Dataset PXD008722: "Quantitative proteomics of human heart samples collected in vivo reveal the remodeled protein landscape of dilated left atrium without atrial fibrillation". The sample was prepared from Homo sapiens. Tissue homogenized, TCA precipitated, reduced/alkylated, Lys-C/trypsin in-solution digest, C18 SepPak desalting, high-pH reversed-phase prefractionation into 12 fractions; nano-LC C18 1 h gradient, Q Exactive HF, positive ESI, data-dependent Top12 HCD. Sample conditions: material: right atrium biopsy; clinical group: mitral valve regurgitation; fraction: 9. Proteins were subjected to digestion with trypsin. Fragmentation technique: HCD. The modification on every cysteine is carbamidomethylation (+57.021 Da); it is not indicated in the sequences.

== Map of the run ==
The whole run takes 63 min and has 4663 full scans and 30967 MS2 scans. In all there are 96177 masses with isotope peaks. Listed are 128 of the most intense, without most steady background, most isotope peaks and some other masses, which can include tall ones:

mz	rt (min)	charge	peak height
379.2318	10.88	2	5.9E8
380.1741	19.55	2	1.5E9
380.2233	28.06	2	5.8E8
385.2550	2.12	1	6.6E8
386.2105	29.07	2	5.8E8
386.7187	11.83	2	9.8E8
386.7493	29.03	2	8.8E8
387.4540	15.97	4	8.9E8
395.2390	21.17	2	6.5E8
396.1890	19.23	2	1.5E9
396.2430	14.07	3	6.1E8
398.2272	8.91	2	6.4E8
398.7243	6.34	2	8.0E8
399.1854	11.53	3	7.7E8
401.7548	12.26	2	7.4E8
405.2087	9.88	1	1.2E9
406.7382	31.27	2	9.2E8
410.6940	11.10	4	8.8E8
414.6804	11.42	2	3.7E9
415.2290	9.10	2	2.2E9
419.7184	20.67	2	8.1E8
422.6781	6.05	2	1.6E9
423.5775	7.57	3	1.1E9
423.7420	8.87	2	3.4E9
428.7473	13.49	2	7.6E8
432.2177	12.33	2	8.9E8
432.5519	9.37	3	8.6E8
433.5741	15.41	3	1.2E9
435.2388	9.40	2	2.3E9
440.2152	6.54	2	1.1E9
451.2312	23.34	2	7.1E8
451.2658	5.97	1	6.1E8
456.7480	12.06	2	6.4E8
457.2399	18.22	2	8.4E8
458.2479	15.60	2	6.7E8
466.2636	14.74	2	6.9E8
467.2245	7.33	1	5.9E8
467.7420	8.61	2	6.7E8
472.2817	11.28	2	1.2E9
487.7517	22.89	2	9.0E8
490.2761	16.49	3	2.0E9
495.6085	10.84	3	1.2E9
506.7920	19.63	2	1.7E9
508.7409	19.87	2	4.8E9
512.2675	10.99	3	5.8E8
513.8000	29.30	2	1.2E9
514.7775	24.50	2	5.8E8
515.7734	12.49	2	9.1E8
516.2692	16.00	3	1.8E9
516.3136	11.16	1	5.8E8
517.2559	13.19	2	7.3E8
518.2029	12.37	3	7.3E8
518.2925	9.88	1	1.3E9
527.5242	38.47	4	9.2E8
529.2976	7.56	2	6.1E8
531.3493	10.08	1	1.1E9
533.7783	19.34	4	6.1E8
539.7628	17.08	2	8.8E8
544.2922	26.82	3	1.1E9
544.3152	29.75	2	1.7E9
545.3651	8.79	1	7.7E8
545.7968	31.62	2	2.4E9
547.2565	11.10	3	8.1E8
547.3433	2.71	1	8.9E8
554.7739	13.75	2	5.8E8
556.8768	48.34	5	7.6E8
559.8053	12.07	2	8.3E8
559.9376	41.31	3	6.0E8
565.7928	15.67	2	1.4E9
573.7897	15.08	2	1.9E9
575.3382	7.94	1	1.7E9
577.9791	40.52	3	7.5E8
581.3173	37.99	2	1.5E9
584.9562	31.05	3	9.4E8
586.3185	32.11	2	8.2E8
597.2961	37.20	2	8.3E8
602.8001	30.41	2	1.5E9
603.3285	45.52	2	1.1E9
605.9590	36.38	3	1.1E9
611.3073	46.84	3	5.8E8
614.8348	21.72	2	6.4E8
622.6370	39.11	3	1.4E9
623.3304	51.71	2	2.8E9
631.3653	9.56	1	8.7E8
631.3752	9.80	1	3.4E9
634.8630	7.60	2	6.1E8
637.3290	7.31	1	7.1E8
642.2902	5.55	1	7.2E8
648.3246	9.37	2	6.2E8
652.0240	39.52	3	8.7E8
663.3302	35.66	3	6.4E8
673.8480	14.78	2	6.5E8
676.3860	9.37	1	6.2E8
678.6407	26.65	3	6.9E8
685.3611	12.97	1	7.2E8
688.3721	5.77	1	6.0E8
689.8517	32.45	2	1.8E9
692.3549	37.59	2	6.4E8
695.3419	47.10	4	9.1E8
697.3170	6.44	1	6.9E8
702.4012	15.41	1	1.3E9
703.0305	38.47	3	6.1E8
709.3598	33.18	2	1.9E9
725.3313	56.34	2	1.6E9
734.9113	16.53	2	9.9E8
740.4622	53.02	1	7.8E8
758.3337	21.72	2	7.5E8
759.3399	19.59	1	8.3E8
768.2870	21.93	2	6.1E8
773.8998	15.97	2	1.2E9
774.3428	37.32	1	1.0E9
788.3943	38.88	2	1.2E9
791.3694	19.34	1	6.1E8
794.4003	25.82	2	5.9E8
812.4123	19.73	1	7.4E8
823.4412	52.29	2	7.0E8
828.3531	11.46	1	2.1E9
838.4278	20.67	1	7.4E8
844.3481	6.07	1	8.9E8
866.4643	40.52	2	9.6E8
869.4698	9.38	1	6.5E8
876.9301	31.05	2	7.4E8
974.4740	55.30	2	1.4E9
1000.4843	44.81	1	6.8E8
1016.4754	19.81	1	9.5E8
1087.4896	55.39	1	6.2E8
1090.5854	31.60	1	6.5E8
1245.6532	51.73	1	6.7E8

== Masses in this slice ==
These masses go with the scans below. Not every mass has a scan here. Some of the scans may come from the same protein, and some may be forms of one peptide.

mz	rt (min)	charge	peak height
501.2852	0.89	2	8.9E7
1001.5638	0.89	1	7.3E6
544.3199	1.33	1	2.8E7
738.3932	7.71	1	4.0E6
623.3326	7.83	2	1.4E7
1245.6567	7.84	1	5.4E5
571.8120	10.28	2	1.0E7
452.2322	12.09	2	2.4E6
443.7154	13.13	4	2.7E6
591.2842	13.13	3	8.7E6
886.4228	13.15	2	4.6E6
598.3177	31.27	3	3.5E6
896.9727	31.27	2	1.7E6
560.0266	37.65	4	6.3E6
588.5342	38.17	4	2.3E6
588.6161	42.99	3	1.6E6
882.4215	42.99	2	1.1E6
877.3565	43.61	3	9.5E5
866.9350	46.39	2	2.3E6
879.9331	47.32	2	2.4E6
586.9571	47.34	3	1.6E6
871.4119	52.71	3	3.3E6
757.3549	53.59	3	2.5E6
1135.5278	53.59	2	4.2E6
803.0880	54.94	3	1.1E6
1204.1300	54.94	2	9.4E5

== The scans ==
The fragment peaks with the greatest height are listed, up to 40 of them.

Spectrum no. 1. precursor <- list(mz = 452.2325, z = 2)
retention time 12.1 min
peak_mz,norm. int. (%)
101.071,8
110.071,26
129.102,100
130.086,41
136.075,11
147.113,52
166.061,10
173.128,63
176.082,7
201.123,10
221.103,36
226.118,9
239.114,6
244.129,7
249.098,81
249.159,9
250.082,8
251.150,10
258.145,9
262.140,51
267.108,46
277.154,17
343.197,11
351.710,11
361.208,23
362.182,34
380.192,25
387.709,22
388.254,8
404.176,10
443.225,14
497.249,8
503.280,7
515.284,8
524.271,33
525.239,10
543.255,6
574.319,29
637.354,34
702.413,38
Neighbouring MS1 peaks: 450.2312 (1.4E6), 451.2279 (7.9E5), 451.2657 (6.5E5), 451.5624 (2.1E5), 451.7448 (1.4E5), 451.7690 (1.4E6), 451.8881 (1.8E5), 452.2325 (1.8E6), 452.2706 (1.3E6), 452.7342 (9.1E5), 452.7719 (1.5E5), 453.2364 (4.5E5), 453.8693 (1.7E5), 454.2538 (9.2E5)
Peptide: Q[Deamidated]HLYVDK
Match probability: 99%
Fragment matches:
  147.113 y1 +K
  262.140 y2 +D
  361.208 y3 +V
  524.271 y4 +Y
  637.354 y5 +L
  387.709 y6^2 +H
  267.108 b2 +Q[Deamidated]H
  380.192 b3 +L
  543.255 b4 +Y
  129.102 y1-H2O
  130.086 y1-NH3
  244.129 y2-H2O
  343.197 y3-H2O
  249.098 b2-H2O
  250.082 b2-NH3
  362.182 b3-H2O
  525.239 b4-H2O
  239.114 a2
  443.225 prec-H2O^2
  249.159 internal LY-CO
  251.150 internal HL
  277.154 internal LY
  110.071 imm H
  136.075 imm Y

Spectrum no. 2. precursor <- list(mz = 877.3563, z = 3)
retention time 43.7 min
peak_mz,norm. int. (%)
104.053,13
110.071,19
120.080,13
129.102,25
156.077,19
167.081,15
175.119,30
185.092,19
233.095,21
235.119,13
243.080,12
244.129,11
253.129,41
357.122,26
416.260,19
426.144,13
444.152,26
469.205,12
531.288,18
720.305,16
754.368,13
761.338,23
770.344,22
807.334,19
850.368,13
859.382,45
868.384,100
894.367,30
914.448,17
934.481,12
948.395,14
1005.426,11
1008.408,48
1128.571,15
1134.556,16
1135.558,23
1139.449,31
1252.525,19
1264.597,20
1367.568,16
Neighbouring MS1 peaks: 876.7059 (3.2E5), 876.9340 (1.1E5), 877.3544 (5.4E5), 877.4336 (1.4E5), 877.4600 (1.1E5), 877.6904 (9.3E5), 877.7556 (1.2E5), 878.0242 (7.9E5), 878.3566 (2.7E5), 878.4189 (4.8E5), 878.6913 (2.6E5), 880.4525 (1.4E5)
Peptide: EMNSCLNADDLDLMNSSGGHSEPH
Match probability: 90%
Fragment matches:
  156.077 y1 +H
  253.129 y2 +P
  469.205 y4 +SE
  720.305 y7 +GGH
  807.334 y8 +S
  894.367 y9 +S
  1008.408 y10 +N
  1139.449 y11 +M
  1252.525 y12 +L
  1367.568 y13 +D
  948.395 y18^2
  235.119 y2-H2O
  243.080 b2-H2O
  357.122 b3-H2O
  444.152 b4-H2O
  233.095 a2
  104.053 imm M
  110.071 imm H

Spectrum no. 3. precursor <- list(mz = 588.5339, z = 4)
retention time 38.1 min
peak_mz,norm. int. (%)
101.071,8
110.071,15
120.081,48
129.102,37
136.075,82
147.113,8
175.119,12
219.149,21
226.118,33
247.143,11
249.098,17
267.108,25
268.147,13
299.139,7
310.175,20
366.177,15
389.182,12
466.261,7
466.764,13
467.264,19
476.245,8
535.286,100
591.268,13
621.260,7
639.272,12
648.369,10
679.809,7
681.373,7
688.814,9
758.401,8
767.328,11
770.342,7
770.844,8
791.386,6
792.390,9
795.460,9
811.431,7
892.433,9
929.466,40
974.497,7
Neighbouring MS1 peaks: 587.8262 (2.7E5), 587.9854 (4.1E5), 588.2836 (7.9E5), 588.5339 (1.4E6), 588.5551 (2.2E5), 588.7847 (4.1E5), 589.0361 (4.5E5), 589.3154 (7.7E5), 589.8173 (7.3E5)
Peptide: EHVGTDQFGNKYYYIPQYK with an M+1 precursor
Match probability: 99%
Fragment matches:
  147.113 y1 +K
  310.175 y2 +Y
  535.286 y4 +PQ
  268.147 y4^2
  648.369 y5 +I
  811.431 y6 +Y
  974.497 y7 +Y
  792.390 y12^2
  267.108 b2 +EH
  366.177 b3 +V
  639.272 b6 +GTD
  767.328 b7 +Q
  688.814 b12^2
  770.342 b13^2 +Y
  129.102 y1-H2O
  249.098 b2-H2O
  621.260 b6-H2O
  679.809 b12-H2O^2
  226.118 internal PQ
  389.182 internal PQY
  101.071 imm Q
  110.071 imm H
  120.081 imm F
  136.075 imm Y
  770.844 b13^2 iso1

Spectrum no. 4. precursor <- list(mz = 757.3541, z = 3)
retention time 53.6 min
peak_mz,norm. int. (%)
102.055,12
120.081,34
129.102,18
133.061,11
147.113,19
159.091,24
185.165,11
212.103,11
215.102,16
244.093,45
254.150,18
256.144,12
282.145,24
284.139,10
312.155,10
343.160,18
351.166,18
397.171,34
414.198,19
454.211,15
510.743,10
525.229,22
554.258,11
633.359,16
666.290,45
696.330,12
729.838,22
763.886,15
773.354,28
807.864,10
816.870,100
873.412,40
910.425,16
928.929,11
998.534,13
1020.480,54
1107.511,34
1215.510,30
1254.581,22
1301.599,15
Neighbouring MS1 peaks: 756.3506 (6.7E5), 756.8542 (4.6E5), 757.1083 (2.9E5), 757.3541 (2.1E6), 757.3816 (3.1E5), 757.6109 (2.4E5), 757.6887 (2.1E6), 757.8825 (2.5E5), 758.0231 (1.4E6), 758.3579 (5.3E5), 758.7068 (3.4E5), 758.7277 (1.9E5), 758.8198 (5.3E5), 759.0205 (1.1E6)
Peptide: [Gln->pyro-Glu]-QAVDQISSGFFSPKEPDCFK
Match probability: 99%
Fragment matches:
  147.113 y1 +K
  454.211 y3 +CF
  666.290 y5 +PD
  1020.480 y8 +PKE
  510.743 y8^2
  1107.511 y9 +S
  554.258 y9^2
  1254.581 y10 +F
  729.838 y12^2 +GF
  773.354 y13^2 +S
  816.870 y14^2 +S
  873.412 y15^2 +I
  282.145 b3 +[Gln->pyro-Glu]-QAV
  397.171 b4 +D
  525.229 b5 +Q
  129.102 y1-H2O
  807.864 y14-H2O^2
  928.929 y16-NH3^2
  254.150 a3
  215.102 internal VD
  244.093 internal DQ
  343.160 internal VDQ
  414.198 internal AVDQ
  102.055 imm E
  120.081 imm F

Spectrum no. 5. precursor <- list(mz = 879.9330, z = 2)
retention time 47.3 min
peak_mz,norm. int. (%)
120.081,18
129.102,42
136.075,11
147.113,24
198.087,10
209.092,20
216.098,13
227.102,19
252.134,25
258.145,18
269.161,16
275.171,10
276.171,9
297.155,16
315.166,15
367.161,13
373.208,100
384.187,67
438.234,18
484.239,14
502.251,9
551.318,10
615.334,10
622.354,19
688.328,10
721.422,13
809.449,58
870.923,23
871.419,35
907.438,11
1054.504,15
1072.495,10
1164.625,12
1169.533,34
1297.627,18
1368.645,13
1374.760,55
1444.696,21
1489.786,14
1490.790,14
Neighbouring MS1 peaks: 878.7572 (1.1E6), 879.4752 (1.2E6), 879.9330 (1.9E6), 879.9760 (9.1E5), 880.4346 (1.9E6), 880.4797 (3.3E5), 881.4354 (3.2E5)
Peptide: QSVFKDFYELEPEK
Match probability: 99%
Fragment matches:
  147.113 y1 +K
  373.208 y3 +PE
  502.251 y4 +E
  615.334 y5 +L
  907.438 y7 +YE
  1054.504 y8 +F
  1169.533 y9 +D
  1297.627 y10 +K
  1444.696 y11 +F
  216.098 b2 +QS
  315.166 b3 +V
  129.102 y1-H2O
  258.145 y2-H2O
  484.239 y4-H2O
  198.087 b2-H2O
  297.155 b3-H2O
  688.328 b6-NH3
  1368.645 b11-H2O
  870.923 prec-H2O^2
  871.419 prec-NH3^2
  209.092 internal EP-H2O
  227.102 internal EP
  276.171 internal FK
  120.081 imm F
  136.075 imm Y

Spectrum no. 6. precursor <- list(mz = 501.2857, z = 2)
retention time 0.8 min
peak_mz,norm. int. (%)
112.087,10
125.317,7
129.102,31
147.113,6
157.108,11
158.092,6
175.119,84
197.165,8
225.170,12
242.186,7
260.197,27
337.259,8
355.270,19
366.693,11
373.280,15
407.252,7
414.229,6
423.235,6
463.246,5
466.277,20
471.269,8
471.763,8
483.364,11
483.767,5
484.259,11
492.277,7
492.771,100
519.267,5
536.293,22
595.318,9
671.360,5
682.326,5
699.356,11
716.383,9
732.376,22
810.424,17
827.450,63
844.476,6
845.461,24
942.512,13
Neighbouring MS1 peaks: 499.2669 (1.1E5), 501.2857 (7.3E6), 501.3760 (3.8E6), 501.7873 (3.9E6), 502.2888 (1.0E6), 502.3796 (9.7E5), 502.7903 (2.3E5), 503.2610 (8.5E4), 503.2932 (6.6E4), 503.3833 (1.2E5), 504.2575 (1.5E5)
Peptide: RIHEYKR
Match probability: 99%
Fragment matches:
  175.119 y1 +R
  466.277 y3 +YK
  595.318 y4 +E
  732.376 y5 +H
  366.693 y5^2
  845.461 y6 +I
  423.235 y6^2
  407.252 b3 +RIH
  536.293 b4 +E
  699.356 b5 +Y
  827.450 b6 +K
  414.229 b6^2
  157.108 y1-H2O
  158.092 y1-NH3
  519.267 b4-NH3
  682.326 b5-NH3
  810.424 b6-NH3
  671.360 a5
  492.277 prec-H2O^2
  492.771 prec-NH3^2
  112.087 imm R-NH3

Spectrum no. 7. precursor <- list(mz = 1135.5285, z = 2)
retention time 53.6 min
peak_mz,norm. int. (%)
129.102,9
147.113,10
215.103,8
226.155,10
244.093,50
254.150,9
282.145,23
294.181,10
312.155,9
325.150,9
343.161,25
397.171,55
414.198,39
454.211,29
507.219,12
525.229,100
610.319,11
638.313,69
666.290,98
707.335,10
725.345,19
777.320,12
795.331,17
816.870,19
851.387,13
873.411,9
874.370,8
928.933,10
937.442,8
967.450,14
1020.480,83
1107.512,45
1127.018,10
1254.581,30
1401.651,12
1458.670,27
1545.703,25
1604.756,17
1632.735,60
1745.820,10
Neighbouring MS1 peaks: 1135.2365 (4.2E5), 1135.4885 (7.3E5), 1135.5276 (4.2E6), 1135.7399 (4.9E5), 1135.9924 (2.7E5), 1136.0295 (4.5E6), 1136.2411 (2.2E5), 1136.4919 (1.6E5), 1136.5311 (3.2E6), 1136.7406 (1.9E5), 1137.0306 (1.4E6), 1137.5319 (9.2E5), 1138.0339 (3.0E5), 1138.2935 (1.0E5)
The same neutral mass as scan 4, in a different charge state and at about the same time. Shared peaks include that scan's y1, y3, y5, y8, y9, y10, y14^2 and y15^2.
Peptide: [Gln->pyro-Glu]-QAVDQISSGFFSPKEPDCFK
Match probability: 99%
Fragment matches:
  147.113 y1 +K
  294.181 y2 +F
  454.211 y3 +C
  666.290 y5 +PD
  795.331 y6 +E
  1020.480 y8 +PK
  1107.512 y9 +S
  1254.581 y10 +F
  1401.651 y11 +F
  1458.670 y12 +G
  1545.703 y13 +S
  1632.735 y14 +S
  816.870 y14^2
  1745.820 y15 +I
  873.411 y15^2
  937.442 y16^2 +Q
  282.145 b3 +[Gln->pyro-Glu]-QAV
  397.171 b4 +D
  525.229 b5 +Q
  638.313 b6 +I
  725.345 b7 +S
  1604.756 b15
  129.102 y1-H2O
  777.320 y6-H2O
  928.933 y16-NH3^2
  507.219 b5-H2O
  707.335 b7-H2O
  851.387 b9-H2O
  254.150 a3
  610.319 a6
  1127.018 prec-NH3^2
  215.103 internal VD
  226.155 internal PK
  244.093 internal DQ
  343.161 internal VDQ
  414.198 internal AVDQ

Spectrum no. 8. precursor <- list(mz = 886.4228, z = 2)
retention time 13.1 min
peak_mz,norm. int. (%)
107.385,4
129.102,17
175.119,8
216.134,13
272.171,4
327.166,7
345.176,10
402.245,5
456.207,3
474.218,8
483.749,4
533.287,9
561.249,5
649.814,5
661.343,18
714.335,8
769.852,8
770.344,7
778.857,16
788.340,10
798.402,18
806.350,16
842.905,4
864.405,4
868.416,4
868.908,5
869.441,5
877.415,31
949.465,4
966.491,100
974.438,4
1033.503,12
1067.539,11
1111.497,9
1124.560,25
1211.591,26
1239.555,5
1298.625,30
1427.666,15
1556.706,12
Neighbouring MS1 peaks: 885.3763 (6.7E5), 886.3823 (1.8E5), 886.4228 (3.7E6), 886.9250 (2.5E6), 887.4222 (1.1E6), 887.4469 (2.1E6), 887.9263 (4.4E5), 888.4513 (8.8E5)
Peptide: SKEESSGTPAHQMNLR
Match probability: 99%
Fragment matches:
  175.119 y1 +R
  402.245 y3 +NL
  533.287 y4 +M
  661.343 y5 +Q
  798.402 y6 +H
  869.441 y7 +A
  966.491 y8 +P
  483.749 y8^2
  1067.539 y9 +T
  1124.560 y10 +G
  1211.591 y11 +S
  1298.625 y12 +S
  649.814 y12^2
  1427.666 y13 +E
  714.335 y13^2
  1556.706 y14 +E
  778.857 y14^2
  842.905 y15^2 +K
  216.134 b2 +SK
  345.176 b3 +E
  474.218 b4 +E
  561.249 b5 +S
  806.350 b8 +SGT
  974.438 b10 +PA
  1111.497 b11 +H
  1239.555 b12 +Q
  949.465 y8-NH3
  769.852 y14-H2O^2
  770.344 y14-NH3^2
  327.166 b3-H2O
  456.207 b4-H2O
  788.340 b8-H2O
  877.415 prec-H2O^2

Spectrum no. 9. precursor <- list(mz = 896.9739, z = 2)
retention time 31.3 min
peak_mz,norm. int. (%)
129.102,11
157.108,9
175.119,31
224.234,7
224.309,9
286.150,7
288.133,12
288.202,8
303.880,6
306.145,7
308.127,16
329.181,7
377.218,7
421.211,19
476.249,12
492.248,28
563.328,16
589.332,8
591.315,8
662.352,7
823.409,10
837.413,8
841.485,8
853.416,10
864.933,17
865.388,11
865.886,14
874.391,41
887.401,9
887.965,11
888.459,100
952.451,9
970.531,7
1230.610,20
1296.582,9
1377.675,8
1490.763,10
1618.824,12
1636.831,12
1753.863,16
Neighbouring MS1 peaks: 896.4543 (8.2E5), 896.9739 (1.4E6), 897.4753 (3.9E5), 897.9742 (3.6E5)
Peptide: RKLVSQEEMEFIQR
Match probability: 99%
Fragment matches:
  175.119 y1 +R
  563.328 y4 +FIQ
  823.409 y6 +ME
  952.451 y7 +E
  1296.582 y10 +SQE
  1636.831 y13 +KLV
  841.485 b7
  970.531 b8 +E
  1230.610 b10 +ME
  1377.675 b11 +F
  1490.763 b12 +I
  1618.824 b13 +Q
  157.108 y1-H2O
  286.150 y2-NH3
  887.965 prec-H2O^2
  888.459 prec-NH3^2

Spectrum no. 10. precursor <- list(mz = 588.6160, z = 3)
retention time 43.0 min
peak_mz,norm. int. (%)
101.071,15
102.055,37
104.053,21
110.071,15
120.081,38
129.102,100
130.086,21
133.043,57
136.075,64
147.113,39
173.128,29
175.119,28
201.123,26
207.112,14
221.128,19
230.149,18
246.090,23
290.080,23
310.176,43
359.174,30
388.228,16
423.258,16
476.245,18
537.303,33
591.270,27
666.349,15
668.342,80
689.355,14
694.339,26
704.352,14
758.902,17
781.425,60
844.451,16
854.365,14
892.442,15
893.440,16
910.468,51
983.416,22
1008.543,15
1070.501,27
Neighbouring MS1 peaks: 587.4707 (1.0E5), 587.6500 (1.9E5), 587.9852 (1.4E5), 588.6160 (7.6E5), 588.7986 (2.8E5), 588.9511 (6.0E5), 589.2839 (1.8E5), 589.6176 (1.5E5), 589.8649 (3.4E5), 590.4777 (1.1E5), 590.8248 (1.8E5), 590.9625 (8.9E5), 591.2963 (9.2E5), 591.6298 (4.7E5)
Peptide: TKEYTACELMNIYK
Match probability: 99%
Fragment matches:
  147.113 y1 +K
  310.176 y2 +Y
  423.258 y3 +I
  537.303 y4 +N
  668.342 y5 +M
  781.425 y6 +L
  910.468 y7 +E
  1070.501 y8 +C
  230.149 b2 +TK
  694.339 b6
  854.365 b7 +C
  983.416 b8 +E
  129.102 y1-H2O
  130.086 y1-NH3
  893.440 y7-NH3
  246.090 internal MN
  290.080 internal CE
  359.174 internal LMN
  102.055 imm E
  104.053 imm M
  133.043 imm C(cam)
  136.075 imm Y

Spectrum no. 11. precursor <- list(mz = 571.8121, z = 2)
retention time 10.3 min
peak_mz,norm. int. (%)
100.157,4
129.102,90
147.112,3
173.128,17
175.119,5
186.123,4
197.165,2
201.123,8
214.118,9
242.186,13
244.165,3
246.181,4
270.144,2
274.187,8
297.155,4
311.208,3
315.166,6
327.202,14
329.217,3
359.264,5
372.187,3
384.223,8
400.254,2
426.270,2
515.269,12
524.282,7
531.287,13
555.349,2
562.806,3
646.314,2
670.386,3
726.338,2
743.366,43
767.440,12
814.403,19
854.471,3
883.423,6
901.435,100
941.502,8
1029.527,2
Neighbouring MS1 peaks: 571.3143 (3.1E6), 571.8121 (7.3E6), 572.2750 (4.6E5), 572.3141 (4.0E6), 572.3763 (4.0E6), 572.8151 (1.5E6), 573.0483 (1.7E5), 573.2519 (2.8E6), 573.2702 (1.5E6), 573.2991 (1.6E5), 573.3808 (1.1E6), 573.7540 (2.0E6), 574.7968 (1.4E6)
Peptide: LKSAPDQEVR
Match probability: 99%
Fragment matches:
  175.119 y1 +R
  274.187 y2 +V
  531.287 y4 +QE
  646.314 y5 +D
  743.366 y6 +P
  372.187 y6^2
  814.403 y7 +A
  901.435 y8 +S
  1029.527 y9 +K
  515.269 y9^2
  242.186 b2 +LK
  329.217 b3 +S
  400.254 b4 +A
  726.338 y6-NH3
  883.423 y8-H2O
  311.208 b3-H2O
  562.806 prec-H2O^2
  384.223 internal KSAP

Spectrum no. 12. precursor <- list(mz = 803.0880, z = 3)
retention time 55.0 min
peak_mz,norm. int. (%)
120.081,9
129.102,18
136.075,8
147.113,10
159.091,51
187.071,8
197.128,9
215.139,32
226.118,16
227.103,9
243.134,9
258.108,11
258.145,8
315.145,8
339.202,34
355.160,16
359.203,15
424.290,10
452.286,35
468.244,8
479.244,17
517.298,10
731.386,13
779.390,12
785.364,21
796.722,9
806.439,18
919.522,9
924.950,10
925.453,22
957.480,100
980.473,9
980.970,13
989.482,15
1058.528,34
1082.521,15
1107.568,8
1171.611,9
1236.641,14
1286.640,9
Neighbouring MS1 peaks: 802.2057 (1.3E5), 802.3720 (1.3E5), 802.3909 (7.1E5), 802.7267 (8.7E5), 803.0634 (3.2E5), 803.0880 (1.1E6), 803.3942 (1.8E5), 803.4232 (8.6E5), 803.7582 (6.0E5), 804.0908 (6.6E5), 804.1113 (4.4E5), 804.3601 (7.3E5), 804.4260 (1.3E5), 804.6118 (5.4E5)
Peptide: PQLIPEQITTDITPECLVSPR
Match probability: 99%
Fragment matches:
  359.203 y3 +SPR
  731.386 y6 +CLV
  957.480 y8 +PE
  479.244 y8^2
  1058.528 y9 +T
  1171.611 y10 +I
  1286.640 y11 +D
  226.118 b2 +PQ
  339.202 b3 +L
  452.286 b4 +I
  806.439 b7 +PEQ
  919.522 b8 +I
  1236.641 b11 +TTD
  424.290 a4
  197.128 internal IT-H2O
  215.139 internal IT
  227.103 internal PE
  258.108 internal EQ
  355.160 internal PEQ
  468.244 internal IPEQ

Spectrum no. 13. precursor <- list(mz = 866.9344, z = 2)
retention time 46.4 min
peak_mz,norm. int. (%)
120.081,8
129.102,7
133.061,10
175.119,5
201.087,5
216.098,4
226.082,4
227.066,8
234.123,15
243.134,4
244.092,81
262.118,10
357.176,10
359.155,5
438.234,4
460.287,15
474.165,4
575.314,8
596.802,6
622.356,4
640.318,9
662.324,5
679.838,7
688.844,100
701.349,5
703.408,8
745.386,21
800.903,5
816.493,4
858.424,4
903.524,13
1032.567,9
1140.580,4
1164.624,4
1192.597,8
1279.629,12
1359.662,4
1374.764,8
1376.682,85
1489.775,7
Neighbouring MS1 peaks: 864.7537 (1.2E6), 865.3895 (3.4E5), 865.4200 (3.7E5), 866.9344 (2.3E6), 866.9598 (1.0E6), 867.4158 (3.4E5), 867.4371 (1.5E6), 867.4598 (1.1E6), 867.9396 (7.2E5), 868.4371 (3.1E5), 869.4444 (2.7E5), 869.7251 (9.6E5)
Peptide: NFSAGGHKVGLGFELEA
Match probability: 60%
Next best: other (prob. 40%)
Fragment matches:
  262.118 b2 +NF
  701.349 b14^2
  201.087 y2-H2O
  800.903 y16-H2O^2
  234.123 a2
  858.424 prec-NH3^2
  120.081 imm F

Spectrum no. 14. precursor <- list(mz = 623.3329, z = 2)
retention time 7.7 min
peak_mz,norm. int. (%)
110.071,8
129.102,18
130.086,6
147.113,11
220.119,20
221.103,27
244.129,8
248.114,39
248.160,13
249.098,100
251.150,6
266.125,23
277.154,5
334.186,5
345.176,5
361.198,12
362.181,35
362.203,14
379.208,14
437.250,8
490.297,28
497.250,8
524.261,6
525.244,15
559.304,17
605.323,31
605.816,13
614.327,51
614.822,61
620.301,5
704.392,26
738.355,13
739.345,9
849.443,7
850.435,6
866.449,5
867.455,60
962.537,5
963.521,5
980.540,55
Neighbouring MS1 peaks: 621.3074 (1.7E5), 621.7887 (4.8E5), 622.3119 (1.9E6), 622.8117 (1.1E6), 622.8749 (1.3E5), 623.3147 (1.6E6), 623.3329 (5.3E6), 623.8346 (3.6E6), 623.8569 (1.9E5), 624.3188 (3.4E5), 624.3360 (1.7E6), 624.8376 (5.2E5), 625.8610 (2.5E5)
Peptide: QHLYVDKNTK
Match probability: 99%
Fragment matches:
  147.113 y1 +K
  248.160 y2 +T
  362.203 y3 +N
  490.297 y4 +K
  605.323 y5 +D
  704.392 y6 +V
  867.455 y7 +Y
  980.540 y8 +L
  559.304 y9^2 +H
  266.125 b2 +QH
  379.208 b3 +L
  129.102 y1-H2O
  130.086 y1-NH3
  345.176 y3-NH3
  849.443 y7-H2O
  850.435 y7-NH3
  962.537 y8-H2O
  963.521 y8-NH3
  248.114 b2-H2O
  249.098 b2-NH3
  361.198 b3-H2O
  362.181 b3-NH3
  524.261 b4-H2O
  525.244 b4-NH3
  738.355 b6-H2O
  739.345 b6-NH3
  866.449 b7-H2O
  614.327 prec-H2O^2
  614.822 prec-NH3^2
  244.129 internal DK
  251.150 internal HL
  277.154 internal LY
  110.071 imm H

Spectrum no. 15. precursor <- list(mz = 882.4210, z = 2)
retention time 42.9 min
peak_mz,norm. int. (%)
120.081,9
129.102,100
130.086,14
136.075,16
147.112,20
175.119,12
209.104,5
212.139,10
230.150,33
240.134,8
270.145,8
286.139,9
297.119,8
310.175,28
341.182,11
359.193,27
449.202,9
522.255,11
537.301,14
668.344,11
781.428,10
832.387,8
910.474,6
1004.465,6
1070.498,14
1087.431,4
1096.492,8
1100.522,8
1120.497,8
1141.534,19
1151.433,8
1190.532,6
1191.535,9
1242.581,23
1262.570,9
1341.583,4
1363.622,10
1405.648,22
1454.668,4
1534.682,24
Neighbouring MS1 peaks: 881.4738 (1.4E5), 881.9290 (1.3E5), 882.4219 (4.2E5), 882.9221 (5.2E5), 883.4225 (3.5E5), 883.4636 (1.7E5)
Same neutral mass as scan 10, in a different charge state and at about the same time. Recurring here: scan 10's b2, y1, y2, y4, y5, y6, y7 and y8.
Peptide: TKEYTACELMNIYK
Match probability: 99%
Fragment matches:
  147.112 y1 +K
  310.175 y2 +Y
  537.301 y4 +NI
  668.344 y5 +M
  781.428 y6 +L
  910.474 y7 +E
  1070.498 y8 +C
  1141.534 y9 +A
  1242.581 y10 +T
  1405.648 y11 +Y
  1534.682 y12 +E
  230.150 b2 +TK
  359.193 b3 +E
  522.255 b4 +Y
  1096.492 b9
  1341.583 b11 +MN
  1454.668 b12 +I
  129.102 y1-H2O
  130.086 y1-NH3
  212.139 b2-H2O
  341.182 b3-H2O
  136.075 imm Y

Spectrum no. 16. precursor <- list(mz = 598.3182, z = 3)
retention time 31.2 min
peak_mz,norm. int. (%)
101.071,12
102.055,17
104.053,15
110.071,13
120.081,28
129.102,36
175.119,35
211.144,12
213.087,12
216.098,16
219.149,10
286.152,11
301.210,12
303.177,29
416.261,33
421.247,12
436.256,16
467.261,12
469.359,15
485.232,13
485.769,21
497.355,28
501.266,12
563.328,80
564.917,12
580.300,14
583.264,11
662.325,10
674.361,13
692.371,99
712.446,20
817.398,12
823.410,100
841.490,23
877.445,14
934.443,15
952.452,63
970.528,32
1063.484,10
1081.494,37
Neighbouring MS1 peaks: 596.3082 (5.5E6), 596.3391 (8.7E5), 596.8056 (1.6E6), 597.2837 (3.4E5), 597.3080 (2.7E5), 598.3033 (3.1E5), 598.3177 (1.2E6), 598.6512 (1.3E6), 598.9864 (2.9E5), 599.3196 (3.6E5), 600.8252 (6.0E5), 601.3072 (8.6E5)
Same neutral mass as scan 9, in a different charge state and at about the same time. Shared peaks include that scan's b7, b8, y1, y4, y6 and y7.
Peptide: RKLVSQEEMEFIQR
Match probability: 99%
Fragment matches:
  175.119 y1 +R
  303.177 y2 +Q
  416.261 y3 +I
  563.328 y4 +F
  692.371 y5 +E
  823.410 y6 +M
  952.452 y7 +E
  1081.494 y8 +E
  497.355 b4
  712.446 b6 +SQ
  841.490 b7 +E
  421.247 b7^2
  970.528 b8 +E
  485.769 b8^2
  286.152 y2-NH3
  674.361 y5-H2O
  934.443 y7-H2O
  1063.484 y8-H2O
  469.359 a4
  216.098 internal SQ
  101.071 imm Q
  102.055 imm E
  104.053 imm M
  120.081 imm F

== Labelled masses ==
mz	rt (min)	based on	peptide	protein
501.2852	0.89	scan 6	RIHEYKR	PYGB (or a close relative)
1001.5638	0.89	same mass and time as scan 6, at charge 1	RIHEYKR	PYGB (or a close relative)
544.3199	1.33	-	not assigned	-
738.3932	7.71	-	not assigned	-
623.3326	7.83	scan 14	QHLYVDKNTK	SUCLG1
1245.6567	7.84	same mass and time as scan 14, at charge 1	QHLYVDKNTK	SUCLG1
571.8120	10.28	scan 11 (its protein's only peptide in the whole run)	LKSAPDQEVR	ARL3 (rests on one peptide)
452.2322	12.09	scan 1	Q[Deamidated]HLYVDK	SUCLG1
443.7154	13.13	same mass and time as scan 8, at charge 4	SKEESSGTPAHQMNLR	FERMT2
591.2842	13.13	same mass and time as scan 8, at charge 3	SKEESSGTPAHQMNLR	FERMT2
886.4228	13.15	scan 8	SKEESSGTPAHQMNLR	FERMT2
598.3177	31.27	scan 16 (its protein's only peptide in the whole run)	RKLVSQEEMEFIQR	KGD4 (rests on one peptide)
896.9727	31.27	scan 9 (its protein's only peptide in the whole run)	RKLVSQEEMEFIQR	KGD4 (rests on one peptide)
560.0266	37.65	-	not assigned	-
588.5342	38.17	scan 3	EHVGTDQFGNKYYYIPQYK with an M+1 precursor	NDUFAF2
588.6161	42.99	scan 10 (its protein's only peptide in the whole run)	TKEYTACELMNIYK	FARSB (rests on one peptide)
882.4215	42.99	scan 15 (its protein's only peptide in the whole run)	TKEYTACELMNIYK	FARSB (rests on one peptide)
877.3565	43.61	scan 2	EMNSCLNADDLDLMNSSGGHSEPH	CD163 (or a close relative)
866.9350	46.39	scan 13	NFSAGGHKVGLGFELEA (uncertain)	VDAC3, if the peptide is right
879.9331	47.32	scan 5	QSVFKDFYELEPEK	PYGB
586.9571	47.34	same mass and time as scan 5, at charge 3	QSVFKDFYELEPEK	PYGB
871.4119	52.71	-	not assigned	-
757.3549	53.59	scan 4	[Gln->pyro-Glu]-QAVDQISSGFFSPKEPDCFK	PYGB
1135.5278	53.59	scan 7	[Gln->pyro-Glu]-QAVDQISSGFFSPKEPDCFK	PYGB
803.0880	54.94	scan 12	PQLIPEQITTDITPECLVSPR	FERMT2
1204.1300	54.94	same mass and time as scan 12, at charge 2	PQLIPEQITTDITPECLVSPR	FERMT2

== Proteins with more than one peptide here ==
- Scans 1 and 14: 2 peptides of Succinate--CoA ligase [ADP/GDP-forming] subunit alpha, mitochondrial (SUCLG1, P53597). These scans cover residues 48-57 of its 346 residues.
- Scans 4, 5, 6 and 7: 3 peptides of Glycogen phosphorylase, brain form (PYGB, P11216). These scans cover residues 466-479, 570-576 and 741-760 of its 843 residues. 1 of the peptides could also come from a close relative.
- Scans 8 and 12: 2 peptides of Fermitin family homolog 2 (FERMT2, Q96AC1). These scans cover residues 409-424 and 505-525 of its 680 residues.